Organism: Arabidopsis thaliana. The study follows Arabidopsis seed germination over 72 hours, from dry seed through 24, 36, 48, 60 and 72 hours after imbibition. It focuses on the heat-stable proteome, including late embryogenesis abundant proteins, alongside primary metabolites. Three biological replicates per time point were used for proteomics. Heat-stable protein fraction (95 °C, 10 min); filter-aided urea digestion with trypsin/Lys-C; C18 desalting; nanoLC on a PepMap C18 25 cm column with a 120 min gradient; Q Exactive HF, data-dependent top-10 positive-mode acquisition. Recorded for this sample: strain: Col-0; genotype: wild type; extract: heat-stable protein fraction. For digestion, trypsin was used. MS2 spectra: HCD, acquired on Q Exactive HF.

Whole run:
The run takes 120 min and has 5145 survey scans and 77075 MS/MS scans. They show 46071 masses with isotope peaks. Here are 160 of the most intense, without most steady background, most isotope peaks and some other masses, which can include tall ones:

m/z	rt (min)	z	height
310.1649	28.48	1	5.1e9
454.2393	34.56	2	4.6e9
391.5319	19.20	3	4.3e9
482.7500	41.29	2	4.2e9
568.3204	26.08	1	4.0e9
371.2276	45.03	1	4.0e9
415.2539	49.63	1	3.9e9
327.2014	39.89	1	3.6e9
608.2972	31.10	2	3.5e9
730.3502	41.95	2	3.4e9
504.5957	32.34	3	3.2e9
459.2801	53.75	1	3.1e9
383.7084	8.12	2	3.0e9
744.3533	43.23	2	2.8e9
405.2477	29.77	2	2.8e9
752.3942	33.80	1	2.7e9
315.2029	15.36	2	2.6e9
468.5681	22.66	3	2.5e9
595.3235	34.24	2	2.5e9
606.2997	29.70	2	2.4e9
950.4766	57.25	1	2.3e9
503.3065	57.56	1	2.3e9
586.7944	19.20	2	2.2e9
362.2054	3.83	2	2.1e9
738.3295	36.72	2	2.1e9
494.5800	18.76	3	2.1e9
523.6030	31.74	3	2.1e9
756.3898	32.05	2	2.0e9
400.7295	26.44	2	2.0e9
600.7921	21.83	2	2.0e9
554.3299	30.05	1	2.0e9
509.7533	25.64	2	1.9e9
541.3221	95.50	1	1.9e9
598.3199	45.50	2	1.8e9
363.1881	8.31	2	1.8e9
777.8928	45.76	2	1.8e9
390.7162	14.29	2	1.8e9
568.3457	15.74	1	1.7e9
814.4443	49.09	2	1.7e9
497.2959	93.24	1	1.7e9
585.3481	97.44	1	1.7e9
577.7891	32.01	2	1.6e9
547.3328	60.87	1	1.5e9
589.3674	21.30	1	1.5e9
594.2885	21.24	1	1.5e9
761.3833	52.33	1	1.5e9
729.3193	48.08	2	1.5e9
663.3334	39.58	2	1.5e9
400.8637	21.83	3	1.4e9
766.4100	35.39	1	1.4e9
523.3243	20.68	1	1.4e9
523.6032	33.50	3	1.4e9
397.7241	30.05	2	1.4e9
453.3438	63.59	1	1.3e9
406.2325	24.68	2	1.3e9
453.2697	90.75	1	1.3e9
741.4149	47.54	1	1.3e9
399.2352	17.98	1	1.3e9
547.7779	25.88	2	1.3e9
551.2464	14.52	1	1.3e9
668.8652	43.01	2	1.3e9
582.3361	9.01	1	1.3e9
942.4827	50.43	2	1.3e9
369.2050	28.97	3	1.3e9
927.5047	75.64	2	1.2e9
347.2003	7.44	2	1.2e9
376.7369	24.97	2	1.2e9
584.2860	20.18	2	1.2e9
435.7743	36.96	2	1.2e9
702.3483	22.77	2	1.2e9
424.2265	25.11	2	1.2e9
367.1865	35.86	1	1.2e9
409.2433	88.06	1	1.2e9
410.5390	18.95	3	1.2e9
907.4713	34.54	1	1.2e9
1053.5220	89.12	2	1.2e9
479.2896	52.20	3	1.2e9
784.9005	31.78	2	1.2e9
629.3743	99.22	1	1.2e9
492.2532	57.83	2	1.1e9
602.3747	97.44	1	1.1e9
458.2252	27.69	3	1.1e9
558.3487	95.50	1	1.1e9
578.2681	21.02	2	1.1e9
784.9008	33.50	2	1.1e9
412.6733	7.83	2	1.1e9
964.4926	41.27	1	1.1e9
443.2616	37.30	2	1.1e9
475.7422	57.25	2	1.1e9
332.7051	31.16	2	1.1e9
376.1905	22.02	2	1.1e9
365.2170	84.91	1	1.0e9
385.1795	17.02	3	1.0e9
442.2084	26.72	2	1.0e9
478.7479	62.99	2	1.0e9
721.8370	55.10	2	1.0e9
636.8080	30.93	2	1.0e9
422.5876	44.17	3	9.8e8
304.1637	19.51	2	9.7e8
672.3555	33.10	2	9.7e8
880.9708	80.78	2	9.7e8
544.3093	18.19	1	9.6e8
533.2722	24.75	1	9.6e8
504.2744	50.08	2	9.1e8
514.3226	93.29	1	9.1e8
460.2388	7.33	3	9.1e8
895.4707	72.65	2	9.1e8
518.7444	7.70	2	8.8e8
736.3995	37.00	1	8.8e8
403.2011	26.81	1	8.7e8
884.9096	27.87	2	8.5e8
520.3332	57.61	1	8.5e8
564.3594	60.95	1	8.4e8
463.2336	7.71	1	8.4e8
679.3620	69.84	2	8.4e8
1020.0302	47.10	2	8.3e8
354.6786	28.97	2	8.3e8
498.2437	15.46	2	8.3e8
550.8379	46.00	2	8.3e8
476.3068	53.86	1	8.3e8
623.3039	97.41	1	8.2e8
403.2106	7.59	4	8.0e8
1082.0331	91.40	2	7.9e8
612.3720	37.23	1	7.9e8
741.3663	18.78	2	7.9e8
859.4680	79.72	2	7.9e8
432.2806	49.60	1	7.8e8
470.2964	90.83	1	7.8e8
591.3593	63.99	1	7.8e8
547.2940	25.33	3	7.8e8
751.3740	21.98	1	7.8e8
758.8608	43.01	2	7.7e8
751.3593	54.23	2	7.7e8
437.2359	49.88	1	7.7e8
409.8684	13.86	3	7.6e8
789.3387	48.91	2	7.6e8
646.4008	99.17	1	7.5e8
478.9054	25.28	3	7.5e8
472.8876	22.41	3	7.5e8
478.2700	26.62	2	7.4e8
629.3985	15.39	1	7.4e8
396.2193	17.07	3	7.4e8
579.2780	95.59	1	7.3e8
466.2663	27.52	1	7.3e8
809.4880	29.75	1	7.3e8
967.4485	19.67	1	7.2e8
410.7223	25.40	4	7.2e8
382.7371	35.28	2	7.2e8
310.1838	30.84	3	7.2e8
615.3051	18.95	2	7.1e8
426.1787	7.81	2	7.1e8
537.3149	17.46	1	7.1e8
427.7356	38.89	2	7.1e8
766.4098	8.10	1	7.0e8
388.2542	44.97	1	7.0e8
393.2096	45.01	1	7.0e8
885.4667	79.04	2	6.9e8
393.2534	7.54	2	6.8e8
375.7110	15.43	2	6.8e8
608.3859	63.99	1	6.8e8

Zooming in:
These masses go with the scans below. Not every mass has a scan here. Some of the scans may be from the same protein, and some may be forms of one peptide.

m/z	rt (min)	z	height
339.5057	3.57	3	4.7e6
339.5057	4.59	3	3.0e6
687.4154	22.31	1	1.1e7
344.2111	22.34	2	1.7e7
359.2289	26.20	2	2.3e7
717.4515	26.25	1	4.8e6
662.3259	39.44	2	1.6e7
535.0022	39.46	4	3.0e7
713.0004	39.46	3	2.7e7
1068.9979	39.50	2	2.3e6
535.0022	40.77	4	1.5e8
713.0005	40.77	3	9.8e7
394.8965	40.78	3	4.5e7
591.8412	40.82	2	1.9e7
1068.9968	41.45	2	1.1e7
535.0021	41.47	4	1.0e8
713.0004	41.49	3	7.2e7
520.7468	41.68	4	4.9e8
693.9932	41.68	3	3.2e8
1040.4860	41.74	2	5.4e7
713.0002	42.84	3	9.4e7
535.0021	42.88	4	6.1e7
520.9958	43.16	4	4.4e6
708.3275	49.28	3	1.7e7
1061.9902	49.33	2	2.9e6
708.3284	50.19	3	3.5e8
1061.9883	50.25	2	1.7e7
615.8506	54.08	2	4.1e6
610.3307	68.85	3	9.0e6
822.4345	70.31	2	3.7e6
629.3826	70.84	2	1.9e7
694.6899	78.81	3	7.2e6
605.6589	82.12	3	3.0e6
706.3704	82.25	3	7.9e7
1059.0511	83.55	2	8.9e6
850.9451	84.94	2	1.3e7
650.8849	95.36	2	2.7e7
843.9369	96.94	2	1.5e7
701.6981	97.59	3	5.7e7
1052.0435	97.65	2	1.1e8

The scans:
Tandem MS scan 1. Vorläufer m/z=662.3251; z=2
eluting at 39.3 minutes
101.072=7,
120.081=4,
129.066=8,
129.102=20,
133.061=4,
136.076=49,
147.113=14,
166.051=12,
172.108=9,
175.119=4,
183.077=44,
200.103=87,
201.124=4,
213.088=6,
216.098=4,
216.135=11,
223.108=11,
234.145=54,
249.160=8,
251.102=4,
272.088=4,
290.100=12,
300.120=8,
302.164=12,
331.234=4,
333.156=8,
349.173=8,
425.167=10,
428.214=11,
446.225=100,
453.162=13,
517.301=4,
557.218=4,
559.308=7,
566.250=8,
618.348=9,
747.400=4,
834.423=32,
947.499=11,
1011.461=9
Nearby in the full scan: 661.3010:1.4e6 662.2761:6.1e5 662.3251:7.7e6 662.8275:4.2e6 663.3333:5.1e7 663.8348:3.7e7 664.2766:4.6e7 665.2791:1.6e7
Top candidate: AQISSDYIPDSK
Certainty: secure, 99%
From: Nitrogen regulatory protein P-II homolog (GLB1, Q9ZST4)
Fragment matches:
101.072,imm(Q)
129.102,y_1-H2O
136.076,imm(Y)
147.113,y_1
172.108,a_2
183.077,b_2-NH3
200.103,b_2
201.124,internal IS
213.088,internal PD
216.135,y_2-H2O
234.145,y_2
272.088,internal SSD-H2O
290.100,internal SSD
300.120,internal PDS
349.173,y_3
428.214,y_4-H2O
446.225,y_4
453.162,internal SSDY
559.308,y_5
1011.461,y_9

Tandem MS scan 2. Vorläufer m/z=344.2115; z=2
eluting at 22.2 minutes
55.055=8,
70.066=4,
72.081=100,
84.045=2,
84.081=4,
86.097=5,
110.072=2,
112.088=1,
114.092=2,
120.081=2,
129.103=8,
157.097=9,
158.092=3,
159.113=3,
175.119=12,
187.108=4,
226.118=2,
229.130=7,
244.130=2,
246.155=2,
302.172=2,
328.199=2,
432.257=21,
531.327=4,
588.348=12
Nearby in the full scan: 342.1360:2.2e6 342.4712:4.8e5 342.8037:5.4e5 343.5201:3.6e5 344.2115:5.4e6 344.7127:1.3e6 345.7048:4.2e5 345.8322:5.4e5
Top candidate: VGVSVAR
Certainty: secure, 99%
From: 12S seed storage protein CRC (CRC, Q96318)
Fragment matches:
72.081,imm(V)
112.088,imm(R-NH3)
129.103,a_2
157.097,b_2
158.092,y_1-NH3
159.113,internal VS-CO
175.119,y_1
187.108,internal VS
226.118,internal GVS-H2O
229.130,y_2-NH3
244.130,internal GVS
246.155,y_2
328.199,y_3-NH3
432.257,y_4
531.327,y_5
588.348,y_6

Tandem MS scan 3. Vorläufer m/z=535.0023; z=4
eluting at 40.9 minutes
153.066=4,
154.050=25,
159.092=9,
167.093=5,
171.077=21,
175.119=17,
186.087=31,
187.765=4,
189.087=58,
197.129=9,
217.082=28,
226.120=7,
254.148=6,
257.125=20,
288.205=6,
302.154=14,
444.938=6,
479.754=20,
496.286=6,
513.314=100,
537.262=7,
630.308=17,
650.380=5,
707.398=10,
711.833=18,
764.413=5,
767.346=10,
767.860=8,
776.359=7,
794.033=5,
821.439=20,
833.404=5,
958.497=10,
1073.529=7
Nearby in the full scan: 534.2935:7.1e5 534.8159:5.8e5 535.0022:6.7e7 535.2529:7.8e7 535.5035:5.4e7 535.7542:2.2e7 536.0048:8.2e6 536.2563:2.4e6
Top candidate: SEAGQIEYWDHNH[Carbamidomethyl]PQLR
Certainty: uncertain, 60%
Could also be: SEAGQIEYWDH[Carbamidomethyl]NHPQLR (outside chance, 15%); other (outside chance, 25%)
Localization is not certain.
From: 12S seed storage protein CRC (CRC, Q96318), if the peptide is right
Fragment matches, assuming the first:
159.092,imm(W)
175.119,y_1
186.087,internal GQ
189.087,a_2
217.082,b_2
226.120,internal PQ
257.125,internal AGQ
288.205,y_2
479.754,y_7²⁺
496.286,y_4-NH3
513.314,y_4
537.262,y_8²⁺
630.308,y_9²⁺
707.398,y_5
711.833,y_10²⁺
767.346,y_11-H2O²⁺
776.359,y_11²⁺
821.439,y_6
958.497,y_7
1073.529,y_8

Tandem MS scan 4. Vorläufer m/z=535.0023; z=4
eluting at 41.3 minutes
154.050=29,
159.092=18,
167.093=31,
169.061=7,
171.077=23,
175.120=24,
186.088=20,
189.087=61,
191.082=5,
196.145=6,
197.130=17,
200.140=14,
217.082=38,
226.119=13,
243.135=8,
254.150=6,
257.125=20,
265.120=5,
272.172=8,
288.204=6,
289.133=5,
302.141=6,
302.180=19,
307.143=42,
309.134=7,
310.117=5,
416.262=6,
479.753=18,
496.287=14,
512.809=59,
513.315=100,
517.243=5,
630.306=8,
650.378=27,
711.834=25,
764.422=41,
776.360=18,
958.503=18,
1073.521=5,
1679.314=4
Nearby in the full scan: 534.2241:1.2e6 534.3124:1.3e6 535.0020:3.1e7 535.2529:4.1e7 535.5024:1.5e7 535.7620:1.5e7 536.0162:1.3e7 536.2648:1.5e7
Top candidate: SEAGQIEYWDH[Carbamidomethyl]NHPQLR
Certainty: probable, 90%
From: 12S seed storage protein CRC (CRC, Q96318)
Fragment matches:
159.092,imm(W)
175.120,y_1
186.088,internal GQ
189.087,a_2
217.082,b_2
226.119,internal PQ
243.135,internal IE
257.125,internal AGQ
288.204,y_2
309.134,internal H[Carbamidomethyl]N
310.117,internal DH[Carbamidomethyl]
416.262,y_3
479.753,y_7²⁺
496.287,y_4-NH3
513.315,y_4
630.306,y_9²⁺
650.378,y_5
711.834,y_10²⁺
764.422,y_6
776.360,y_11²⁺
958.503,y_7
1073.521,y_8

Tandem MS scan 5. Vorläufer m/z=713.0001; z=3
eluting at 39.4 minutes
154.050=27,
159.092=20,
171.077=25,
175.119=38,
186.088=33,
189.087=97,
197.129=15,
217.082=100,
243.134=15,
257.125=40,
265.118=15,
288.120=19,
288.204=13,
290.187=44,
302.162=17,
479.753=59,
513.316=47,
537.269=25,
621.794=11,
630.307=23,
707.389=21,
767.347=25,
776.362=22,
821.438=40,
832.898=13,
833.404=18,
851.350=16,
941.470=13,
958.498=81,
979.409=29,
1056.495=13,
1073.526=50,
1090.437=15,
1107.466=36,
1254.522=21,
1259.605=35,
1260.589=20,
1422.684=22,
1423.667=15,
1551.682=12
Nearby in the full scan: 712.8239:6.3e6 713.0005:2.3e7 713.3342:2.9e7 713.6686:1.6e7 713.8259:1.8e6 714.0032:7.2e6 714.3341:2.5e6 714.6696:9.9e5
The same neutral mass as scan 4, at another charge, but 2 min earlier. A modification may sit on another residue here, which would move the fragments between the two sites. Shared peaks include that scan's y_1, y_2, y_4, y_7, y_7²⁺, y_8, y_9²⁺ and y_11²⁺.
Top candidate: SEAGQIEYWDHNH[Carbamidomethyl]PQLR
Certainty: probable, 90%
From: 12S seed storage protein CRC (CRC, Q96318)
Fragment matches:
159.092,imm(W)
175.119,y_1
186.088,internal GQ
189.087,a_2
217.082,b_2
243.134,internal IE
257.125,internal AGQ
288.120,b_3
288.204,y_2
479.753,y_7²⁺
513.316,y_4
537.269,y_8²⁺
621.794,y_9-NH3²⁺
630.307,y_9²⁺
707.389,y_5
767.347,y_11-H2O²⁺
776.362,y_11²⁺
821.438,y_6
832.898,y_12²⁺
833.404,y_12²⁺ iso1
941.470,y_7-NH3
958.498,y_7
1056.495,y_8-NH3
1073.526,y_8
1259.605,y_9

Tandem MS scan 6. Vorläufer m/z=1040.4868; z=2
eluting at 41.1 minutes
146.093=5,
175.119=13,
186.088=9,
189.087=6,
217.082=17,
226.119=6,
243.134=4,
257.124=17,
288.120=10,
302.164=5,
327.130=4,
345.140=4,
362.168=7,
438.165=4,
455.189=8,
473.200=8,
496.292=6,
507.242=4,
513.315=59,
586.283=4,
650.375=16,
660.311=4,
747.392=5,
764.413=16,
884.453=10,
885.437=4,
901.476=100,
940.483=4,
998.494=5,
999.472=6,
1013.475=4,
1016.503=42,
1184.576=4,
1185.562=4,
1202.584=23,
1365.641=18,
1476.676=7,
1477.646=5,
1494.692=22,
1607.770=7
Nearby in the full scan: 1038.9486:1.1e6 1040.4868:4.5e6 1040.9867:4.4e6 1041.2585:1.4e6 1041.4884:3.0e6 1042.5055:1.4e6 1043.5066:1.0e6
Against scan 5, this peptide measures about 57.02 Da lighter. The peaks in common include that scan's b_2, b_3, y_1 and y_4. Moved by the same mass: that scan's y_5 to 650.375, y_6 to 764.413, y_7 to 901.476, y_8 to 1016.503, y_9 to 1202.584.
Top candidate: SEAGQIEYWDHNHPQLR
Certainty: secure, 99%
From: 12S seed storage protein CRC (CRC, Q96318)
Fragment matches:
175.119,y_1
186.088,internal GQ
189.087,a_2
217.082,b_2
226.119,internal PQ
243.134,internal IE
257.124,internal AGQ
288.120,b_3
327.130,b_4-H2O
345.140,b_4
455.189,b_5-H2O
473.200,b_5
496.292,y_4-NH3
513.315,y_4
586.283,b_6
650.375,y_5
747.392,y_6-NH3
764.413,y_6
884.453,y_7-NH3
901.476,y_7
998.494,y_8-H2O
999.472,y_8-NH3
1016.503,y_8
1184.576,y_9-H2O
1185.562,y_9-NH3
1202.584,y_9
1365.641,y_10
1476.676,y_11-H2O
1494.692,y_11
1607.770,y_12

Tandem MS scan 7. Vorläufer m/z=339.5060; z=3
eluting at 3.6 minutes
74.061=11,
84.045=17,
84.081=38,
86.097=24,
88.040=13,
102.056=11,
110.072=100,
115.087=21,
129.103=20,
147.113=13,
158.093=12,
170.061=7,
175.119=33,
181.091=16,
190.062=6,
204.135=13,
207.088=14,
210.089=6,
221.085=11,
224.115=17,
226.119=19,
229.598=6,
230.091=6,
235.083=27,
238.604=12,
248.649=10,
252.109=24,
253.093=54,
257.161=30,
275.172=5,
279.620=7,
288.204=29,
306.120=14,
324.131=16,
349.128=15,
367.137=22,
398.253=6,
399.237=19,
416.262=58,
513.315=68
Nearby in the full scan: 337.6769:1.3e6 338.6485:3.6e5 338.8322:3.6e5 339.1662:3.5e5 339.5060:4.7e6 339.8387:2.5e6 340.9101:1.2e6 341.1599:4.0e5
Relative to scan 5, this peptide measures about 1120.48 Da lighter. Recurring here: scan 5's y_1, y_2 and y_4.
Top candidate: DHNHPQLR
Certainty: secure, 99%
From: 12S seed storage protein CRC (CRC, Q96318)
Fragment matches:
84.045,imm(Q-NH3)
86.097,imm(L/I)
88.040,a_1
110.072,imm(H)
158.093,y_1-NH3
175.119,y_1
224.115,internal HN-CO
226.119,internal PQ
235.083,b_2-H2O
248.649,y_4-NH3²⁺
252.109,internal HN
253.093,b_2
257.161,y_4²⁺
288.204,y_2
349.128,b_3-H2O
367.137,b_3
398.253,y_3-H2O
399.237,y_3-NH3
416.262,y_3
513.315,y_4

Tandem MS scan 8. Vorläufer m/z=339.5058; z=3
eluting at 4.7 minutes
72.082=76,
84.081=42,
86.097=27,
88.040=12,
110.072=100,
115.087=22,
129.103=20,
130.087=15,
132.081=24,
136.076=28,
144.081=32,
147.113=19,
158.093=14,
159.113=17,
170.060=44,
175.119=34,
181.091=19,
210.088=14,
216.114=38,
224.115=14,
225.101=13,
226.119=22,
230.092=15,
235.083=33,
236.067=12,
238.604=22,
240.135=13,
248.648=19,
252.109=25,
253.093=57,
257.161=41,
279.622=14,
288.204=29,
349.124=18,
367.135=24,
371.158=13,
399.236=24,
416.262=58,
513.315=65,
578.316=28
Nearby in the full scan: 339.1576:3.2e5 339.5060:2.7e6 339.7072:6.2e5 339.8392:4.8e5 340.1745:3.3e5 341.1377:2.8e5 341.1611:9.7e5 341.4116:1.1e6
Same precursor as scan 7. Shared peaks include that scan's b_2, b_3, y_1, y_2, y_3, y_4 and y_4²⁺.
Top candidate: DHNHPQLR
Certainty: secure, 99%
From: 12S seed storage protein CRC (CRC, Q96318)
Fragment matches:
86.097,imm(L/I)
88.040,a_1
110.072,imm(H)
158.093,y_1-NH3
175.119,y_1
224.115,internal HN-CO
225.101,a_2
226.119,internal PQ
235.083,b_2-H2O
248.648,y_4-NH3²⁺
252.109,internal HN
253.093,b_2
257.161,y_4²⁺
288.204,y_2
349.124,b_3-H2O
367.135,b_3
399.236,y_3-NH3
416.262,y_3
513.315,y_4

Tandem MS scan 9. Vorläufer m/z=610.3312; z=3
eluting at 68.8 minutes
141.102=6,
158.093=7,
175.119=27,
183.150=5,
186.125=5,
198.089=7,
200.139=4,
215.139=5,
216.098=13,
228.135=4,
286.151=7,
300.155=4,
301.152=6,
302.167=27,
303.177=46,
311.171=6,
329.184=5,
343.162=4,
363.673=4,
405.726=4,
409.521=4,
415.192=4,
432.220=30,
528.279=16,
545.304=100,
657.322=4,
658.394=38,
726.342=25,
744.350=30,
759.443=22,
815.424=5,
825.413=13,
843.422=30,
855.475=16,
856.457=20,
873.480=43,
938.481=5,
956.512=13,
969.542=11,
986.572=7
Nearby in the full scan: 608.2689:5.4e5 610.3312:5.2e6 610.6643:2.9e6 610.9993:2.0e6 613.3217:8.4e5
Top candidate: [Carbamidomethyl]-KDQVESVINTIIEGAR
Certainty: favoured, 75%
Could also be: K[Carbamidomethyl]DQVESVINTIIEGAR (outside chance, 10%)
Localization is not certain.
From: Nitrogen regulatory protein P-II homolog (GLB1, Q9ZST4)
Fragment matches, assuming the first:
158.093,y_1-NH3
175.119,y_1
186.125,b_1
198.089,internal NT-H2O
200.139,internal QV-CO
215.139,internal TI
216.098,internal NT
228.135,internal QV
286.151,y_3-NH3
300.155,internal IEG
301.152,b_2
303.177,y_3
311.171,internal INT-H2O
329.184,internal INT
343.162,internal DQV
363.673,b_6-H2O²⁺
415.192,y_4-NH3
432.220,y_4
528.279,b_4
545.304,y_5
657.322,b_5
658.394,y_6
726.342,b_6-H2O
744.350,b_6
759.443,y_7
815.424,a_7
825.413,b_7-H2O
843.422,b_7
855.475,y_8-H2O
856.457,y_8-NH3
873.480,y_8
938.481,b_8-H2O
956.512,b_8
969.542,y_9-NH3
986.572,y_9

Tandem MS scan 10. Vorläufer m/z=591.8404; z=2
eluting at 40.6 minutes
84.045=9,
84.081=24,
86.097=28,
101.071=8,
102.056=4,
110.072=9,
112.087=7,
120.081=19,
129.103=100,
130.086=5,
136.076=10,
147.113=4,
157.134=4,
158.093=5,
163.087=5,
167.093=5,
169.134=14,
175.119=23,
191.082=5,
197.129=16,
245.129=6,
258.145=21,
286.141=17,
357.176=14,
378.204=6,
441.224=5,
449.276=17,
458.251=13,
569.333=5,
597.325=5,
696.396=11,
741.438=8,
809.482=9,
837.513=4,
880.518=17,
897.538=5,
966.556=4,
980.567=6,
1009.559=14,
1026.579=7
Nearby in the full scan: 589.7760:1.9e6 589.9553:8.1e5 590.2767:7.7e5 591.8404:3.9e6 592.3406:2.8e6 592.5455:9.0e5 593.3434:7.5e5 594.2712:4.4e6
Top candidate: [Carbamidomethyl]-VEAIVRPWR
Certainty: probable, 90%
From: Nitrogen regulatory protein P-II homolog (GLB1, Q9ZST4)
Fragment matches:
84.045,imm(E-H2O)
86.097,imm(L/I)
102.056,imm(E)
112.087,imm(R-NH3)
129.103,a_1
158.093,y_1-NH3
175.119,y_1
258.145,a_2
286.141,b_2
357.176,b_3
441.224,y_3-NH3
449.276,y_7²⁺
458.251,y_3
569.333,b_5
597.325,y_4-NH3
696.396,y_5-NH3
809.482,y_6-NH3
880.518,y_7-NH3
897.538,y_7
1009.559,y_8-NH3
1026.579,y_8

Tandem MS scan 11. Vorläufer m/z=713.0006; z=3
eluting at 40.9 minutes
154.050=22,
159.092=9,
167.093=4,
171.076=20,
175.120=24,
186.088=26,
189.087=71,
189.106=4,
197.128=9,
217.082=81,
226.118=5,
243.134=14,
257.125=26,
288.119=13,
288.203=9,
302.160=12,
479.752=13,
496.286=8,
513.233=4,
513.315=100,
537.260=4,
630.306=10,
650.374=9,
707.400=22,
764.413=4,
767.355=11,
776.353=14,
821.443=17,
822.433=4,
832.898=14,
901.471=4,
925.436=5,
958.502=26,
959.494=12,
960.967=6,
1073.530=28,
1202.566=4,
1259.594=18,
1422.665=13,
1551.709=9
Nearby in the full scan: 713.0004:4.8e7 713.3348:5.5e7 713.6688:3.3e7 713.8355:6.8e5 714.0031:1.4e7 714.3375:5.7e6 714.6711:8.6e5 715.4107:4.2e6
Top candidate: SEAGQIEYWDH[Carbamidomethyl]NHPQLR
Certainty: uncertain, 45%
Could also be: SEAGQIEYWDHNH[Carbamidomethyl]PQLR (outside chance, 30%); other (outside chance, 25%)
Localization is not certain.
From: 12S seed storage protein CRC (CRC, Q96318), if the peptide is right
Fragment matches, assuming the first:
159.092,imm(W)
175.120,y_1
186.088,internal GQ
189.087,a_2
217.082,b_2
226.118,internal PQ
243.134,internal IE
257.125,internal AGQ
288.119,b_3
288.203,y_2
479.752,y_7²⁺
496.286,y_4-NH3
513.315,y_4
537.260,y_8²⁺
630.306,y_9²⁺
650.374,y_5
764.413,y_6
767.355,y_11-H2O²⁺
776.353,y_11²⁺
832.898,y_12²⁺
925.436,y_14²⁺
958.502,y_7
960.967,y_15²⁺
1073.530,y_8
1259.594,y_9
1422.665,y_10
1551.709,y_11

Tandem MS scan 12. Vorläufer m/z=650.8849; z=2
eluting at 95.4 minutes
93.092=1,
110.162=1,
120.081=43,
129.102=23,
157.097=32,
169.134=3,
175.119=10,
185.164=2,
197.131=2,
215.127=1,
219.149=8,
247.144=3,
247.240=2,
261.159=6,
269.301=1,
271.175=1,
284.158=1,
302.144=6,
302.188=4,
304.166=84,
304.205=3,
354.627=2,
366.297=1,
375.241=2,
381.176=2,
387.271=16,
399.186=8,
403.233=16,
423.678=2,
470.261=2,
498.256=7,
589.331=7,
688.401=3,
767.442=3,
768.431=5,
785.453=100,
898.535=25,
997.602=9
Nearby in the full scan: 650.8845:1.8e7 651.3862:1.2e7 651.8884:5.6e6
Top candidate: [Carbamyl]-IFVLPVSDVIR
Certainty: probable, 90%
From: Nitrogen regulatory protein P-II homolog (GLB1, Q9ZST4)
Fragment matches:
120.081,imm(F)
129.102,a_1
157.097,b_1
175.119,y_1
219.149,internal FV-CO
247.144,internal FV
271.175,y_2-NH3
284.158,internal PVS
304.166,b_2
375.241,a_3
387.271,y_3
399.186,internal PVSD
403.233,b_3
498.256,internal PVSDV
589.331,y_5
688.401,y_6
767.442,y_7-H2O
768.431,y_7-NH3
785.453,y_7
898.535,y_8
997.602,y_9

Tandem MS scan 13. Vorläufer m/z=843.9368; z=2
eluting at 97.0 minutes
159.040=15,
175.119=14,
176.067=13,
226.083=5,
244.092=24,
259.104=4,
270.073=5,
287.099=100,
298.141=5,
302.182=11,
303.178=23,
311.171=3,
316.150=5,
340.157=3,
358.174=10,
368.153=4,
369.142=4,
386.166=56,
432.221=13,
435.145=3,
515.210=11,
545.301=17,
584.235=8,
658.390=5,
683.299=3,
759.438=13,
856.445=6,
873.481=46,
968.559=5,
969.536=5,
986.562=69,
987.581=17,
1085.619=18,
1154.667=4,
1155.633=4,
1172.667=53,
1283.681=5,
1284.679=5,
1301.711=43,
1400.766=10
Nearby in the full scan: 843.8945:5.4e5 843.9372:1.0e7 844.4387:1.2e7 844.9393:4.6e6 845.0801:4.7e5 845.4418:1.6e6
Top candidate: [Carbamyl]-DQVESVINTIIEGAR
Certainty: probable, 85%
Could also be: other (outside chance, 15%)
From: Nitrogen regulatory protein P-II homolog (GLB1, Q9ZST4)
Fragment matches:
159.040,b_1
175.119,y_1
259.104,a_2
270.073,b_2-NH3
287.099,b_2
298.141,internal VES-H2O
303.178,y_3
316.150,internal VES
358.174,a_3
368.153,b_3-H2O
369.142,b_3-NH3
386.166,b_3
432.221,y_4
515.210,b_4
545.301,y_5
584.235,b_5-H2O
658.390,y_6
683.299,b_6-H2O
759.438,y_7
856.445,y_8-NH3
873.481,y_8
968.559,y_9-H2O
969.536,y_9-NH3
986.562,y_9
1154.667,y_11-H2O
1155.633,y_11-NH3
1172.667,y_11
1284.679,y_12-NH3
1301.711,y_12
1400.766,y_13

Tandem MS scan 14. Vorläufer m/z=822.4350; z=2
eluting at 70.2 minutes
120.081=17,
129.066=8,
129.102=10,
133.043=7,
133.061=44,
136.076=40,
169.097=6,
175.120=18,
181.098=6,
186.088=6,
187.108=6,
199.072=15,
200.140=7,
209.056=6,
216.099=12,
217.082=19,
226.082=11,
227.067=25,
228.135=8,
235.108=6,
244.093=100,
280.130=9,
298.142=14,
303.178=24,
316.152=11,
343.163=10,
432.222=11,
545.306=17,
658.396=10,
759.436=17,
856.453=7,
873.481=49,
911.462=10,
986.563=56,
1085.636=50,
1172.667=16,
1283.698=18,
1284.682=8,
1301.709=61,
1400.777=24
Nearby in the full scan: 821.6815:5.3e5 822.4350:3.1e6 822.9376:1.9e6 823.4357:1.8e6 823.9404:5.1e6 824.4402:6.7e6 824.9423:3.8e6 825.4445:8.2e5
Relative to scan 13, the neutral mass is about 43.00 Da lighter. The peaks in common include that scan's y_5, y_6, y_7, y_8, y_9, y_11, y_12 and y_13. Shifted by that mass: that scan's b_2 to 244.093, b_3 to 343.163.
Top candidate: DQVESVINTIIEGAR
Certainty: secure, 99%
From: Nitrogen regulatory protein P-II homolog (GLB1, Q9ZST4)
Fragment matches:
129.066,internal GA
169.097,internal SV-H2O
175.120,y_1
187.108,internal SV
199.072,internal ES-H2O
200.140,internal QV-CO
216.099,a_2
217.082,internal ES
226.082,b_2-H2O
227.067,b_2-NH3
228.135,internal QV
244.093,b_2
298.142,internal VES-H2O
303.178,y_3
316.152,internal VES
343.163,b_3
432.222,y_4
545.306,y_5
658.396,y_6
759.436,y_7
856.453,y_8-NH3
873.481,y_8
986.563,y_9
1085.636,y_10
1172.667,y_11
1283.698,y_12-H2O
1284.682,y_12-NH3
1301.709,y_12
1400.777,y_13

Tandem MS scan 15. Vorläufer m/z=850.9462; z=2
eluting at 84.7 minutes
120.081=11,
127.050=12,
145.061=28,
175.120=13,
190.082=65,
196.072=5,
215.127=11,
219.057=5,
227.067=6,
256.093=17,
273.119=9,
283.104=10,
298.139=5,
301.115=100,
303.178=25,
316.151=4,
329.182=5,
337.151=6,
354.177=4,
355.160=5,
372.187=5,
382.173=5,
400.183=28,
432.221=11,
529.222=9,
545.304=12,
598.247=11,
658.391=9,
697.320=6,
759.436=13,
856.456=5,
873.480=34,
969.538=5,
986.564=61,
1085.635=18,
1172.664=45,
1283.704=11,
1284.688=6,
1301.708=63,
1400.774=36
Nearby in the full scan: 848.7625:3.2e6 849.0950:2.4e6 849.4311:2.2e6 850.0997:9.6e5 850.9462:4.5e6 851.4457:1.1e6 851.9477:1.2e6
Top candidate: [Carbamidomethyl]-DQVESVINTIIEGAR
Certainty: uncertain, 45%
Could also be: D[Carbamidomethyl]QVESVINTIIEGAR (outside chance, 25%); other (outside chance, 30%)
Localization is not certain.
From: Nitrogen regulatory protein P-II homolog (GLB1, Q9ZST4), if the peptide is right
Fragment matches, assuming the first:
145.061,a_1
175.120,y_1
273.119,a_2
283.104,b_2-H2O
298.139,internal VES-H2O
301.115,b_2
303.178,y_3
316.151,internal VES
329.182,internal INT
372.187,a_3
382.173,b_3-H2O
400.183,b_3
432.221,y_4
529.222,b_4
545.304,y_5
598.247,b_5-H2O
658.391,y_6
697.320,b_6-H2O
759.436,y_7
856.456,y_8-NH3
873.480,y_8
969.538,y_9-NH3
986.564,y_9
1085.635,y_10
1172.664,y_11
1283.704,y_12-H2O
1284.688,y_12-NH3
1301.708,y_12
1400.774,y_13

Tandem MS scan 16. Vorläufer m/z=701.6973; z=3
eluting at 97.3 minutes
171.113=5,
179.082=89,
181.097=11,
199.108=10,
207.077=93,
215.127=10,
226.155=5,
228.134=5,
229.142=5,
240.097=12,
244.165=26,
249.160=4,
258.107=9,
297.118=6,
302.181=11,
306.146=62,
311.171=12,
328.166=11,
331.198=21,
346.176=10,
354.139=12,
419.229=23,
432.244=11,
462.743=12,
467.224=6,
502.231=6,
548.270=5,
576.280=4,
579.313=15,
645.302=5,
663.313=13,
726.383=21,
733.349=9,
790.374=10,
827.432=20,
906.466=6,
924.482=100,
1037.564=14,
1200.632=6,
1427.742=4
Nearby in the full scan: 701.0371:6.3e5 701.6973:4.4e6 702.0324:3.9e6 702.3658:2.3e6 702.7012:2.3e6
Top candidate: [Carbamyl]-YVIEQGGLYLPTFFTSPK
Certainty: probable, 90%
From: 12S seed storage protein CRC (CRC, Q96318)
Fragment matches:
171.113,internal GL
179.082,a_1
181.097,internal PT-H2O
199.108,internal PT
207.077,b_1
226.155,y_2-H2O
228.134,internal GGL
240.097,internal EQ-H2O
244.165,y_2
258.107,internal EQ
306.146,b_2
328.166,internal PTF-H2O
331.198,y_3
346.176,internal PTF
419.229,b_3
432.244,y_4
462.743,y_8²⁺
548.270,b_4
579.313,y_5
726.383,y_6
733.349,b_6
790.374,b_7
827.432,y_7
906.466,y_8-H2O
924.482,y_8
1037.564,y_9
1200.632,y_10
1427.742,y_13

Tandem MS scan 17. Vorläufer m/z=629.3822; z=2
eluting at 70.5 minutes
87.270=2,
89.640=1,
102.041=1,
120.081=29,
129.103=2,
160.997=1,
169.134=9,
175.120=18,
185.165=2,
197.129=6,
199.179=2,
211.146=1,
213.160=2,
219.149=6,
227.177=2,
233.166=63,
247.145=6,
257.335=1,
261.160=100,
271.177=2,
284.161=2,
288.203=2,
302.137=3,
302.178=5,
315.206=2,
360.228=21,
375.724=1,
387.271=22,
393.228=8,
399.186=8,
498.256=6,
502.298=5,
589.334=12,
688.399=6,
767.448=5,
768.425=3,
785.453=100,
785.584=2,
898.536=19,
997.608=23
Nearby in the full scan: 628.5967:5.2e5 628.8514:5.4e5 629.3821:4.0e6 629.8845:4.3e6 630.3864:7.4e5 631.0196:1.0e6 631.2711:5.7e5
Relative to scan 12, the neutral mass is about 43.01 Da lighter. The peaks in common include scan 12's y_1, y_3, y_5, y_6, y_7, y_8 and y_9. Moved by the same mass: that scan's b_2 to 261.160, b_3 to 360.228.
Top candidate: IFVLPVSDVIR
Certainty: secure, 99%
From: Nitrogen regulatory protein P-II homolog (GLB1, Q9ZST4)
Fragment matches:
120.081,imm(F)
169.134,internal PV-CO
175.120,y_1
185.165,internal VL-CO
197.129,internal PV
211.146,internal LP
213.160,internal VL
219.149,internal FV-CO
233.166,a_2
247.145,internal FV
261.160,b_2
271.177,y_2-NH3
284.161,internal PVS
288.203,y_2
302.137,internal VSD
360.228,b_3
387.271,y_3
393.228,y_7²⁺
399.186,internal PVSD
498.256,internal PVSDV
502.298,y_4
589.334,y_5
688.399,y_6
767.448,y_7-H2O
768.425,y_7-NH3
785.453,y_7
898.536,y_8
997.608,y_9

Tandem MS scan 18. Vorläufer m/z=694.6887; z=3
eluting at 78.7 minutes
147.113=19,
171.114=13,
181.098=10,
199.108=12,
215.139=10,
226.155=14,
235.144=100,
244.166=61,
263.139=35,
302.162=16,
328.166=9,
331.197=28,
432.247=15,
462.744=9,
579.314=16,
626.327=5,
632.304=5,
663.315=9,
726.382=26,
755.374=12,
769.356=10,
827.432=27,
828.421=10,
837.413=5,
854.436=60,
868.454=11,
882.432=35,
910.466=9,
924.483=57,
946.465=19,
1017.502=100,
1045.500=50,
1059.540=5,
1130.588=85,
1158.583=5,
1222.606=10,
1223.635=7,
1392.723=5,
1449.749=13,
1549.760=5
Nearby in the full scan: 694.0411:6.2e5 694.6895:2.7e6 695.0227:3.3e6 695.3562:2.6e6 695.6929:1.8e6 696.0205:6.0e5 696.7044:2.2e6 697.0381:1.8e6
Top candidate: no peptide assigned

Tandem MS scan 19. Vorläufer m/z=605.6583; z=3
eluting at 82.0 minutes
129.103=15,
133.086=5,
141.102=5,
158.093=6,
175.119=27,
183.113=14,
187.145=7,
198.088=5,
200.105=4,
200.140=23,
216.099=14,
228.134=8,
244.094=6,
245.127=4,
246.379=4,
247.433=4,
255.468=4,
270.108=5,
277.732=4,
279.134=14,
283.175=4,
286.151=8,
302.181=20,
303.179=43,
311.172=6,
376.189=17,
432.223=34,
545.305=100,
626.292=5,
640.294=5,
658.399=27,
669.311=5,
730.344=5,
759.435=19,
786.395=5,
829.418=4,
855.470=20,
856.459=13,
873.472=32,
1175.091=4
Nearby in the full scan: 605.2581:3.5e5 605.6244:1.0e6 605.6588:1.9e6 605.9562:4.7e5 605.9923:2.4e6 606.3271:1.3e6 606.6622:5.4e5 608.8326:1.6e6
Against scan 13, this peptide measures about 128.09 Da heavier. The peaks in common include scan 13's y_1, y_3, y_4, y_5, y_6, y_7 and y_8.
Top candidate: [Carbamyl]-KDQVESVINTIIEGAR
Certainty: favoured, 75%
Could also be: other (outside chance, 25%)
From: Nitrogen regulatory protein P-II homolog (GLB1, Q9ZST4), if the peptide is right
Fragment matches:
158.093,y_1-NH3
175.119,y_1
198.088,internal NT-H2O
200.140,internal QV-CO
216.099,internal NT
228.134,internal QV
244.094,internal DQ
270.108,b_2-NH3
286.151,y_3-NH3
303.179,y_3
432.223,y_4
545.305,y_5
658.399,y_6
730.344,b_6
759.435,y_7
829.418,b_7
855.470,y_8-H2O
856.459,y_8-NH3
873.472,y_8

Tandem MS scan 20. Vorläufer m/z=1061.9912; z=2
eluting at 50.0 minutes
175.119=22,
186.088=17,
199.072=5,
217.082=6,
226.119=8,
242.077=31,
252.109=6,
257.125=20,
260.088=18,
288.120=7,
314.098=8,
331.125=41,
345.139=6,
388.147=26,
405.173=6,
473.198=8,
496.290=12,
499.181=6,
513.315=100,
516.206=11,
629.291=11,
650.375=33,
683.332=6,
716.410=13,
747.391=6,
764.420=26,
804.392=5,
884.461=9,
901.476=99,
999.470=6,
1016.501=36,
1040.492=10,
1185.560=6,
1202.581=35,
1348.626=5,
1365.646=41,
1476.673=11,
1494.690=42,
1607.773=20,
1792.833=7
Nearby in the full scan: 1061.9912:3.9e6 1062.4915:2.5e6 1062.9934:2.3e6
Relative to scan 6, the neutral mass is about 43.01 Da heavier. Recurring here: that scan's y_5, y_6, y_7, y_8, y_9, y_10, y_11 and y_12. Moved by the same mass: that scan's b_2 to 260.088, b_3 to 331.125, b_4 to 388.147, b_5 to 516.206, b_6 to 629.291.
Top candidate: [Carbamyl]-SEAGQIEYWDHNHPQLR
Certainty: probable, 90%
From: 12S seed storage protein CRC (CRC, Q96318)
Fragment matches:
175.119,y_1
186.088,internal GQ
226.119,internal PQ
242.077,b_2-H2O
252.109,internal HN
257.125,internal AGQ
260.088,b_2
331.125,b_3
388.147,b_4
496.290,y_4-NH3
499.181,b_5-NH3
513.315,y_4
516.206,b_5
629.291,b_6
650.375,y_5
683.332,y_10²⁺
747.391,y_6-NH3
764.420,y_6
804.392,y_12²⁺
901.476,y_7
999.470,y_8-NH3
1016.501,y_8
1185.560,y_9-NH3
1202.581,y_9
1348.626,y_10-NH3
1365.646,y_10
1476.673,y_11-H2O
1494.690,y_11
1607.773,y_12

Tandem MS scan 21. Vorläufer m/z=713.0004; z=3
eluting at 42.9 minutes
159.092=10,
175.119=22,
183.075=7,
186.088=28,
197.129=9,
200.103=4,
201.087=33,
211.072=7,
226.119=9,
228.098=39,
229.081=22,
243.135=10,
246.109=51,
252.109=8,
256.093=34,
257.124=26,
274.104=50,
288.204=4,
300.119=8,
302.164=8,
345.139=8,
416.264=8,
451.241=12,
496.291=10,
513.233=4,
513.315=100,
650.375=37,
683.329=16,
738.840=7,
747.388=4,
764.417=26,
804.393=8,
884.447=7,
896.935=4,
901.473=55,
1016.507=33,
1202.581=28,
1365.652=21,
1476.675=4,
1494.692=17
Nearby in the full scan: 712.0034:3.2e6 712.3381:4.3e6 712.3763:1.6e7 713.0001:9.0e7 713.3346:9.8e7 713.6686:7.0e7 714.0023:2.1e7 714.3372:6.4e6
The same neutral mass as scan 4, in a different charge state, but 2 min later. A modification may sit on another residue here, which would move the fragments between the two sites. The peaks in common include scan 4's y_1, y_2, y_3, y_4, y_5 and y_6.
Top candidate: [Carbamidomethyl]-SEAGQIEYWDHNHPQLR
Certainty: favoured, 70%
Could also be: other (outside chance, 30%)
From: 12S seed storage protein CRC (CRC, Q96318), if the peptide is right
Fragment matches:
159.092,imm(W)
175.119,y_1
183.075,internal EA-H2O
186.088,internal GQ
201.087,internal EA
226.119,internal PQ
243.135,internal IE
246.109,a_2
252.109,internal HN
256.093,b_2-H2O
257.124,internal AGQ
274.104,b_2
288.204,y_2
345.139,b_3
416.264,y_3
451.241,y_7²⁺
496.291,y_4-NH3
513.315,y_4
650.375,y_5
683.329,y_10²⁺
738.840,y_11-H2O²⁺
747.388,y_6-NH3
764.417,y_6
804.393,y_12²⁺
884.447,y_7-NH3
896.935,y_14²⁺
901.473,y_7
1016.507,y_8
1202.581,y_9
1365.652,y_10
1476.675,y_11-H2O
1494.692,y_11

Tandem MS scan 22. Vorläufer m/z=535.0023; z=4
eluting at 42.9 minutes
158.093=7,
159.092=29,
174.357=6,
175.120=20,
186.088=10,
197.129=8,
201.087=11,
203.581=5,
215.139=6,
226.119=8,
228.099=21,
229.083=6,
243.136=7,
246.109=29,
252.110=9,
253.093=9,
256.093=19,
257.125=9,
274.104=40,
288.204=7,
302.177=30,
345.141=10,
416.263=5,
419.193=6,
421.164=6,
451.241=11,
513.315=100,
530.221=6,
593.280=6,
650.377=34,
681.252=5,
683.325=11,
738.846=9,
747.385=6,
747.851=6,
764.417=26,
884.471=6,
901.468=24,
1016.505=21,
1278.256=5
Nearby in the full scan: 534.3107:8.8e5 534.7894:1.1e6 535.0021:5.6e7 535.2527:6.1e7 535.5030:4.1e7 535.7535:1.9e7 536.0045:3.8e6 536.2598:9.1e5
Same precursor as scan 4, but 2 min later. A modification may sit on another residue here, which would move the fragments between the two sites. The peaks in common include scan 4's y_1, y_2, y_3, y_4, y_5 and y_6.
Top candidate: [Carbamidomethyl]-SEAGQIEYWDHNHPQLR
Certainty: uncertain, 60%
Could also be: SE[Carbamidomethyl]AGQIEYWDHNHPQLR (outside chance, 10%); other (outside chance, 30%)
Localization is not certain.
From: 12S seed storage protein CRC (CRC, Q96318), if the peptide is right
Fragment matches, assuming the first:
158.093,y_1-NH3
159.092,imm(W)
175.120,y_1
186.088,internal GQ
201.087,internal EA
215.139,internal IE-CO
226.119,internal PQ
243.136,internal IE
246.109,a_2
252.110,internal HN
253.093,internal DH
256.093,b_2-H2O
257.125,internal AGQ
274.104,b_2
288.204,y_2
345.141,b_3
416.263,y_3
451.241,y_7²⁺
513.315,y_4
530.221,b_5
593.280,y_9-NH3²⁺
650.377,y_5
683.325,y_10²⁺
738.846,y_11-H2O²⁺
747.385,y_6-NH3
747.851,y_11²⁺
764.417,y_6
901.468,y_7
1016.505,y_8

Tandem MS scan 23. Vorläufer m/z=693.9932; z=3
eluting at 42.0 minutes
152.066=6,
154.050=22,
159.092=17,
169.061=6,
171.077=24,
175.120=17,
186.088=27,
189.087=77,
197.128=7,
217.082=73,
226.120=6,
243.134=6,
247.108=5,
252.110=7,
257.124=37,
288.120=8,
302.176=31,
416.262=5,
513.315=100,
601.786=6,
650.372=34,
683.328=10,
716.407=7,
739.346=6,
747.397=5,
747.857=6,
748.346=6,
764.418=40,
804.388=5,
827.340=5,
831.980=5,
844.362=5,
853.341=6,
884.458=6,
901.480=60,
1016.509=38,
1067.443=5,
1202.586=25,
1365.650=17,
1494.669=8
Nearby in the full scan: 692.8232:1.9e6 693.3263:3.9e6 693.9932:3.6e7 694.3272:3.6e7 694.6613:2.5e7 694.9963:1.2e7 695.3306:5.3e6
The same neutral mass as scan 6, at another charge. The peaks in common include scan 6's y_1, y_4, y_5, y_6, y_7, y_8, y_9 and y_10.
Top candidate: SEAGQIEYWDHNHPQLR
Certainty: secure, 99%
From: 12S seed storage protein CRC (CRC, Q96318)
Fragment matches:
159.092,imm(W)
175.120,y_1
186.088,internal GQ
189.087,a_2
217.082,b_2
226.120,internal PQ
243.134,internal IE
252.110,internal HN
257.124,internal AGQ
288.120,b_3
416.262,y_3
513.315,y_4
650.372,y_5
683.328,y_10²⁺
739.346,y_11-NH3²⁺
747.397,y_6-NH3
747.857,y_11²⁺
764.418,y_6
804.388,y_12²⁺
884.458,y_7-NH3
901.480,y_7
1016.509,y_8
1202.586,y_9
1365.650,y_10

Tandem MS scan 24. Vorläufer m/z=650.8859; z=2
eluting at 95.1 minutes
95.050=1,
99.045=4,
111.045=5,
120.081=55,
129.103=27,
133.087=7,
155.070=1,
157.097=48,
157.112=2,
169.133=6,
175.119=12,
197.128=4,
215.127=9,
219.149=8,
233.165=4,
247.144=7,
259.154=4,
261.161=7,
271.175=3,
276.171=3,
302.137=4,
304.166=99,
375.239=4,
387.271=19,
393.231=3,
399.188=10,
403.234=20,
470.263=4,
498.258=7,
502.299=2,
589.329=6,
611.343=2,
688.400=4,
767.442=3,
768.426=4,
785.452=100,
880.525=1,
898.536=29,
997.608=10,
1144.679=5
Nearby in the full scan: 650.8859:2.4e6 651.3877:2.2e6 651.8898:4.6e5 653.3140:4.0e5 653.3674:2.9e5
The same precursor as scan 12 and at about the same time. Shared peaks include that scan's b_3, y_1, y_3, y_5, y_6, y_7, y_8 and y_9.
Top candidate: [Carbamyl]-IFVLPVSDVIR
Certainty: probable, 90%
From: Nitrogen regulatory protein P-II homolog (GLB1, Q9ZST4)
Fragment matches:
120.081,imm(F)
129.103,a_1
157.097,b_1
169.133,internal PV-CO
175.119,y_1
197.128,internal PV
219.149,internal FV-CO
247.144,internal FV
271.175,y_2-NH3
276.171,a_2
302.137,internal VSD
304.166,b_2
375.239,a_3
387.271,y_3
393.231,y_7²⁺
399.188,internal PVSD
403.234,b_3
498.258,internal PVSDV
502.299,y_4
589.329,y_5
611.343,internal PVSDVI
688.400,y_6
767.442,y_7-H2O
768.426,y_7-NH3
785.452,y_7
880.525,y_8-H2O
898.536,y_8
997.608,y_9
1144.679,y_10

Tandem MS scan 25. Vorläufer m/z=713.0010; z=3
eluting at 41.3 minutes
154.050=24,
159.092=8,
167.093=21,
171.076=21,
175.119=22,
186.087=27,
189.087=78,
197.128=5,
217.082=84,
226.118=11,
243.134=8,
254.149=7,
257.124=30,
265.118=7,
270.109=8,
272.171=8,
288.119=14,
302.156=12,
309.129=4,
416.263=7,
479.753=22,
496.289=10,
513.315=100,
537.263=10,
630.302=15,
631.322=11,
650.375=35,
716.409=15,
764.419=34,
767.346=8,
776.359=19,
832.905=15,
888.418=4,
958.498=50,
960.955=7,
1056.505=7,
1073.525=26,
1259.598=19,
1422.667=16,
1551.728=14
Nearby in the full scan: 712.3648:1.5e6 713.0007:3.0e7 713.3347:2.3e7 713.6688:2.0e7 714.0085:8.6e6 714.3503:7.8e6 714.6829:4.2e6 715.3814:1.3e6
Same neutral mass as scan 4, at another charge and at about the same time. Recurring here: scan 4's y_4, y_5, y_6, y_7, y_7²⁺, y_8, y_9²⁺ and y_11²⁺.
Top candidate: SEAGQIEYWDH[Carbamidomethyl]NHPQLR
Certainty: probable, 90%
From: 12S seed storage protein CRC (CRC, Q96318)
Fragment matches:
159.092,imm(W)
175.119,y_1
186.087,internal GQ
189.087,a_2
217.082,b_2
226.118,internal PQ
243.134,internal IE
257.124,internal AGQ
270.109,b_3-H2O
288.119,b_3
309.129,internal H[Carbamidomethyl]N
416.263,y_3
479.753,y_7²⁺
496.289,y_4-NH3
513.315,y_4
537.263,y_8²⁺
630.302,y_9²⁺
650.375,y_5
764.419,y_6
767.346,y_11-H2O²⁺
776.359,y_11²⁺
832.905,y_12²⁺
888.418,y_13-NH3²⁺
958.498,y_7
960.955,y_15²⁺
1056.505,y_8-NH3
1073.525,y_8
1259.598,y_9
1422.667,y_10

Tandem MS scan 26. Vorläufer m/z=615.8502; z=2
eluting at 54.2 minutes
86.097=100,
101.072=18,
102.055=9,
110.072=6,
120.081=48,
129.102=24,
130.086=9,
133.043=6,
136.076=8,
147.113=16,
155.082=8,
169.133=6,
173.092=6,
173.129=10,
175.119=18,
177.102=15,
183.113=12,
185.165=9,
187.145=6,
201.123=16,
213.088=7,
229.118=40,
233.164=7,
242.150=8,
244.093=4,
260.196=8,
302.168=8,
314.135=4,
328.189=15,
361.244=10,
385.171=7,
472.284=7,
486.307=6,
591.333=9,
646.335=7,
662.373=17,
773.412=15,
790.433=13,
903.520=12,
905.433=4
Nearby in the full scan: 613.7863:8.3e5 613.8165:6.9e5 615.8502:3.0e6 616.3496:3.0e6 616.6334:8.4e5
Top candidate: LDVLQATETIK
Certainty: secure, 99%
From: 12S seed storage protein CRC (CRC, Q96318)
Fragment matches:
86.097,imm(L/I)
101.072,imm(Q)
102.055,imm(E)
129.102,y_1-H2O
130.086,y_1-NH3
147.113,y_1
155.082,internal AT-H2O
173.092,internal AT
201.123,a_2
229.118,b_2
242.150,internal LQ
260.196,y_2
328.189,b_3
361.244,y_3
472.284,y_4-H2O
591.333,y_5
662.373,y_6
773.412,y_7-NH3
790.433,y_7
903.520,y_8

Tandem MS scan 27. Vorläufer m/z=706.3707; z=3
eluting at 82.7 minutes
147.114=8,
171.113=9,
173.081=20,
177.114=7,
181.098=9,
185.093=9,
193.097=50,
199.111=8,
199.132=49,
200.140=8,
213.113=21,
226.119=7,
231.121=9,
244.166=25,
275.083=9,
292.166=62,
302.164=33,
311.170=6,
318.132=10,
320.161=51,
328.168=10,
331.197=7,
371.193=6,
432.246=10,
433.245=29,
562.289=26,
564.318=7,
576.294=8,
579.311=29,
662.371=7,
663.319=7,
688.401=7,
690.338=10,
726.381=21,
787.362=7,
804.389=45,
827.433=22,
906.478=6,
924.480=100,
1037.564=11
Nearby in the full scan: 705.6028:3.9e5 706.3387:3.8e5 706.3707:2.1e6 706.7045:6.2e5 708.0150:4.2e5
Compared with scan 16, this peptide measures about 14.02 Da heavier. Shared peaks include that scan's y_2, y_3, y_4, y_5, y_6, y_7, y_8 and y_9. Shifted by that mass: scan 16's b_2 to 320.161, b_3 to 433.245, b_4 to 562.289, b_7 to 804.389.
Top candidate: [Carbamidomethyl]-YVIEQGGLYLPTFFTSPK
Certainty: favoured, 75%
Could also be: other (outside chance, 25%)
From: 12S seed storage protein CRC (CRC, Q96318), if the peptide is right
Fragment matches:
147.114,y_1
171.113,internal GL
185.093,internal SP
193.097,a_1
244.166,y_2
292.166,a_2
320.161,b_2
331.197,y_3
371.193,internal IEQ
432.246,y_4
433.245,b_3
562.289,b_4
579.311,y_5
690.338,b_5
726.381,y_6
787.362,b_7-NH3
804.389,b_7
827.433,y_7
906.478,y_8-H2O
924.480,y_8
1037.564,y_9

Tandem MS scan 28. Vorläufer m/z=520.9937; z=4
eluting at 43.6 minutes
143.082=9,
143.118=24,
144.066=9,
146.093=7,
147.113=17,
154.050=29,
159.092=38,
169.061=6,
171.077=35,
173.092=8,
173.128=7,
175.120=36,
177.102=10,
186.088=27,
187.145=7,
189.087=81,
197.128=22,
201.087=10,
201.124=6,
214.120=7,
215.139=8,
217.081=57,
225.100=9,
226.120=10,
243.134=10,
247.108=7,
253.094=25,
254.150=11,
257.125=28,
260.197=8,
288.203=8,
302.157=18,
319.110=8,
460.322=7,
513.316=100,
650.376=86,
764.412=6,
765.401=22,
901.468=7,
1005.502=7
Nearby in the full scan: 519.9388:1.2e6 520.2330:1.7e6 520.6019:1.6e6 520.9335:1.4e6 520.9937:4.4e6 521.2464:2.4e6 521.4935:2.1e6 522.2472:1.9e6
Relative to scan 6, the neutral mass is about 0.99 Da heavier. The peaks in common include that scan's b_2, y_1, y_4 and y_5. Moved by the same mass: scan 6's y_6 to 765.401.
Top candidate: SEAGQIEYWDHN[Deamidated]HPQLR
Certainty: favoured, 80%
Could also be: SEAGQ[Deamidated]IEYWDHNHPQLR (outside chance, 5%); other (outside chance, 15%)
Localization is not certain.
From: 12S seed storage protein CRC (CRC, Q96318)
Fragment matches, assuming the first:
159.092,imm(W)
173.092,internal EA-CO
175.120,y_1
186.088,internal GQ
189.087,a_2
201.087,internal EA
215.139,internal IE-CO
217.081,b_2
225.100,internal DH-CO
226.120,internal PQ
243.134,internal IE
253.094,internal DH
257.125,internal AGQ
288.203,y_2
513.316,y_4
650.376,y_5
765.401,y_6

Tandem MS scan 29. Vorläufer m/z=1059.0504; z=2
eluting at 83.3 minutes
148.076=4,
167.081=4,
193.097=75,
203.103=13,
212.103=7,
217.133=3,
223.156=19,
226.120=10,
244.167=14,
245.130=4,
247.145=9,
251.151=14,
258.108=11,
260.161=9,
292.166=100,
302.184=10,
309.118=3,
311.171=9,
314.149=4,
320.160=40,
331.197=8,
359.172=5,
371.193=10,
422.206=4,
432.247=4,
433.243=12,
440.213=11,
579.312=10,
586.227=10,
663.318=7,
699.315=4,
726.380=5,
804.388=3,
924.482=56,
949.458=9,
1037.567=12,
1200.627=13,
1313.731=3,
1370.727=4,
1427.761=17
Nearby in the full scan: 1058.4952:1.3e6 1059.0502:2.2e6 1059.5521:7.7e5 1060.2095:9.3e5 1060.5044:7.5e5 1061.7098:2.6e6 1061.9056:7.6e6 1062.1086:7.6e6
Against scan 16, the neutral mass is about 14.02 Da heavier. Recurring here: that scan's y_3, y_4, y_5, y_6, y_8, y_9, y_10 and y_13. Moved by the same mass: scan 16's b_2 to 320.160, b_3 to 433.243, b_7 to 804.388.
Top candidate: [Carbamidomethyl]-YVIEQGGLYLPTFFTSPK
Certainty: favoured, 75%
Could also be: other (outside chance, 25%)
From: 12S seed storage protein CRC (CRC, Q96318), if the peptide is right
Fragment matches:
193.097,a_1
244.167,y_2
258.108,internal EQ
292.166,a_2
320.160,b_2
331.197,y_3
371.193,internal IEQ
432.247,y_4
433.243,b_3
579.312,y_5
726.380,y_6
804.388,b_7
924.482,y_8
1037.567,y_9
1200.627,y_10
1370.727,y_12
1427.761,y_13

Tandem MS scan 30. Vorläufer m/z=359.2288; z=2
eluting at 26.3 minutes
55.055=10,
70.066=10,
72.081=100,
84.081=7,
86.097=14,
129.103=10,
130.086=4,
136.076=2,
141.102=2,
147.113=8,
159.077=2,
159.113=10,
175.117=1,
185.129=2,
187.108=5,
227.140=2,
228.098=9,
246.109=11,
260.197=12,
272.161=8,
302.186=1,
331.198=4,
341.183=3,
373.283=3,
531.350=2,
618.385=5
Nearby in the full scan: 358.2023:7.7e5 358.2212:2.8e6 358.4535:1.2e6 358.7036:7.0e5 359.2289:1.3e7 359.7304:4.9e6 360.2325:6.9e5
Top candidate: VSSALLK
Certainty: secure, 99%
From: Nitrogen regulatory protein P-II homolog (GLB1, Q9ZST4)
Fragment matches:
72.081,imm(V)
84.081,imm(K-NH3)
86.097,imm(L/I)
129.103,y_1-H2O
130.086,y_1-NH3
147.113,y_1
159.077,internal SA
159.113,a_2
185.129,internal AL
187.108,b_2
228.098,internal SSA-H2O
246.109,internal SSA
260.197,y_2
272.161,internal SAL
373.283,y_3
531.350,y_5
618.385,y_6

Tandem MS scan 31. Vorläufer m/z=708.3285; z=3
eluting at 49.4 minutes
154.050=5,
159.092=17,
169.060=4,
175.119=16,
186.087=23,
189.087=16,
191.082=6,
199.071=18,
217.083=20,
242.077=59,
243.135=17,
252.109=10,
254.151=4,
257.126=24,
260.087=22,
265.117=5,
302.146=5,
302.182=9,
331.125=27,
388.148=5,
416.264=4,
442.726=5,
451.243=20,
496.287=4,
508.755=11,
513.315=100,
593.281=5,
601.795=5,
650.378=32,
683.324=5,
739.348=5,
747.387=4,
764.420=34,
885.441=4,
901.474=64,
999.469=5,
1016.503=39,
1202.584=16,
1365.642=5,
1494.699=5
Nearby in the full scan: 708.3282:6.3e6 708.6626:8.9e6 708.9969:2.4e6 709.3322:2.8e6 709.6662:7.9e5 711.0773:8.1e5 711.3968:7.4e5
The same neutral mass as scan 20, at another charge. Shared peaks include that scan's y_5, y_6, y_7, y_8, y_9, y_10, y_10²⁺ and y_11.
Top candidate: [Carbamyl]-SEAGQIEYWDHNHPQLR
Certainty: probable, 90%
From: 12S seed storage protein CRC (CRC, Q96318)
Fragment matches:
159.092,imm(W)
175.119,y_1
186.087,internal GQ
242.077,b_2-H2O
243.135,internal IE
252.109,internal HN
257.126,internal AGQ
260.087,b_2
331.125,b_3
388.148,b_4
416.264,y_3
442.726,y_7-NH3²⁺
451.243,y_7²⁺
496.287,y_4-NH3
508.755,y_8²⁺
513.315,y_4
593.281,y_9-NH3²⁺
601.795,y_9²⁺
650.378,y_5
683.324,y_10²⁺
739.348,y_11-NH3²⁺
747.387,y_6-NH3
764.420,y_6
901.474,y_7
999.469,y_8-NH3
1016.503,y_8
1202.584,y_9
1365.642,y_10
1494.699,y_11

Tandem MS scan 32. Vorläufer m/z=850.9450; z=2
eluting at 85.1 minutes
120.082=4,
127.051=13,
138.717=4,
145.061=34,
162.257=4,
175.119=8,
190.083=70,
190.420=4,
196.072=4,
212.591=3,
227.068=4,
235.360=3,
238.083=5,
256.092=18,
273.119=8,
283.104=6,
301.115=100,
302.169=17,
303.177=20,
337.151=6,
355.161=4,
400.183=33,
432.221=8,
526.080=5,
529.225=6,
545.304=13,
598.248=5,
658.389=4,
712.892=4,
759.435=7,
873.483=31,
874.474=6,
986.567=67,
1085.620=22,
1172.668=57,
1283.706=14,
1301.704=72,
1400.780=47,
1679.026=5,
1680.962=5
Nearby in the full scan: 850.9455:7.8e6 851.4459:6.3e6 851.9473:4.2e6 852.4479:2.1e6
Top candidate: [Carbamidomethyl]-DQVESVINTIIEGAR
Certainty: uncertain, 40%
Could also be: D[Carbamidomethyl]QVESVINTIIEGAR (outside chance, 30%); other (outside chance, 30%)
Localization is not certain.
From: Nitrogen regulatory protein P-II homolog (GLB1, Q9ZST4), if the peptide is right
Fragment matches, assuming the first:
145.061,a_1
175.119,y_1
273.119,a_2
283.104,b_2-H2O
301.115,b_2
303.177,y_3
400.183,b_3
432.221,y_4
529.225,b_4
545.304,y_5
598.248,b_5-H2O
658.389,y_6
759.435,y_7
873.483,y_8
986.567,y_9
1085.620,y_10
1172.668,y_11
1283.706,y_12-H2O
1301.704,y_12
1400.780,y_13

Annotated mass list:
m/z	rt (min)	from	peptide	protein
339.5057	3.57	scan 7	DHNHPQLR	CRC
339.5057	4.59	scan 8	DHNHPQLR	CRC
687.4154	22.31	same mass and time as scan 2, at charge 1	VGVSVAR	CRC
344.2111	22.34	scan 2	VGVSVAR	CRC
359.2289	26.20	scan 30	VSSALLK	GLB1
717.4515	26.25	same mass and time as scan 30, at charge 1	VSSALLK	GLB1
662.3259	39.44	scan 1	AQISSDYIPDSK	GLB1
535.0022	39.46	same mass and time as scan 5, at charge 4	SEAGQIEYWDHNH[Carbamidomethyl]PQLR	CRC
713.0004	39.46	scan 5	SEAGQIEYWDHNH[Carbamidomethyl]PQLR	CRC
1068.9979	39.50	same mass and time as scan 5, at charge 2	SEAGQIEYWDHNH[Carbamidomethyl]PQLR	CRC
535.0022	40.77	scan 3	SEAGQIEYWDHNH[Carbamidomethyl]PQLR (uncertain)	CRC, if the peptide is right
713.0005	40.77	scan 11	SEAGQIEYWDH[Carbamidomethyl]NHPQLR (only a guess)	CRC, if the peptide is right
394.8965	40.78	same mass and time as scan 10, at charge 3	[Carbamidomethyl]-VEAIVRPWR	GLB1
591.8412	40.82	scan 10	[Carbamidomethyl]-VEAIVRPWR	GLB1
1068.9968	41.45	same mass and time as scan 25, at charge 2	SEAGQIEYWDH[Carbamidomethyl]NHPQLR	CRC
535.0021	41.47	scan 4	SEAGQIEYWDH[Carbamidomethyl]NHPQLR	CRC
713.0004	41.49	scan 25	SEAGQIEYWDH[Carbamidomethyl]NHPQLR	CRC
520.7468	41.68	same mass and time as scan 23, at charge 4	SEAGQIEYWDHNHPQLR	CRC
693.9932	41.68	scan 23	SEAGQIEYWDHNHPQLR	CRC
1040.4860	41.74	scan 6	SEAGQIEYWDHNHPQLR	CRC
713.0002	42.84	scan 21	[Carbamidomethyl]-SEAGQIEYWDHNHPQLR (uncertain)	CRC, if the peptide is right
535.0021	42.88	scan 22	[Carbamidomethyl]-SEAGQIEYWDHNHPQLR (uncertain)	CRC, if the peptide is right
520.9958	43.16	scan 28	SEAGQIEYWDHN[Deamidated]HPQLR (site uncertain)	CRC
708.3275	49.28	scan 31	[Carbamyl]-SEAGQIEYWDHNHPQLR	CRC
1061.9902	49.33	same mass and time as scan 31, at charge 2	[Carbamyl]-SEAGQIEYWDHNHPQLR	CRC
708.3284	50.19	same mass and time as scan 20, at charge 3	[Carbamyl]-SEAGQIEYWDHNHPQLR	CRC
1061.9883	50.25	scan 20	[Carbamyl]-SEAGQIEYWDHNHPQLR	CRC
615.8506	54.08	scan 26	LDVLQATETIK	CRC
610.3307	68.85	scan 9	[Carbamidomethyl]-KDQVESVINTIIEGAR (site uncertain)	GLB1
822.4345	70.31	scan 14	DQVESVINTIIEGAR	GLB1
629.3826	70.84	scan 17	IFVLPVSDVIR	GLB1
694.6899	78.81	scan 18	unknown	-
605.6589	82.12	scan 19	[Carbamyl]-KDQVESVINTIIEGAR (uncertain)	GLB1, if the peptide is right
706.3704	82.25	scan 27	[Carbamidomethyl]-YVIEQGGLYLPTFFTSPK (uncertain)	CRC, if the peptide is right
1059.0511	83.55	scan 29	[Carbamidomethyl]-YVIEQGGLYLPTFFTSPK (uncertain)	CRC, if the peptide is right
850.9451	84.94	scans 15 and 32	[Carbamidomethyl]-DQVESVINTIIEGAR (only a guess)	GLB1, if the peptide is right
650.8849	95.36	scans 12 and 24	[Carbamyl]-IFVLPVSDVIR	GLB1
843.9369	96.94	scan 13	[Carbamyl]-DQVESVINTIIEGAR	GLB1
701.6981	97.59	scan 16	[Carbamyl]-YVIEQGGLYLPTFFTSPK	CRC
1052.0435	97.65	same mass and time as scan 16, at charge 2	[Carbamyl]-YVIEQGGLYLPTFFTSPK	CRC

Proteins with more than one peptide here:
- Scans 1, 9, 10, 12, 13, 14, 17, 24 and 30: 6 peptides of Nitrogen regulatory protein P-II homolog (GLB1, Q9ZST4). These scans cover residues 62-73, 77-85, 89-95, 141-156 and 165-175 of its 196 residues. Scans 15, 19 and 32 may belong here too.
- Scans 2, 4, 5, 6, 7, 8, 16, 20, 23, 25, 26, 28 and 31: 5 peptides of 12S seed storage protein CRC (CRC, Q96318). These scans cover residues 42-69 and 71-95 of its 524 residues. Scans 3, 11, 21, 22, 27 and 29 may belong here too.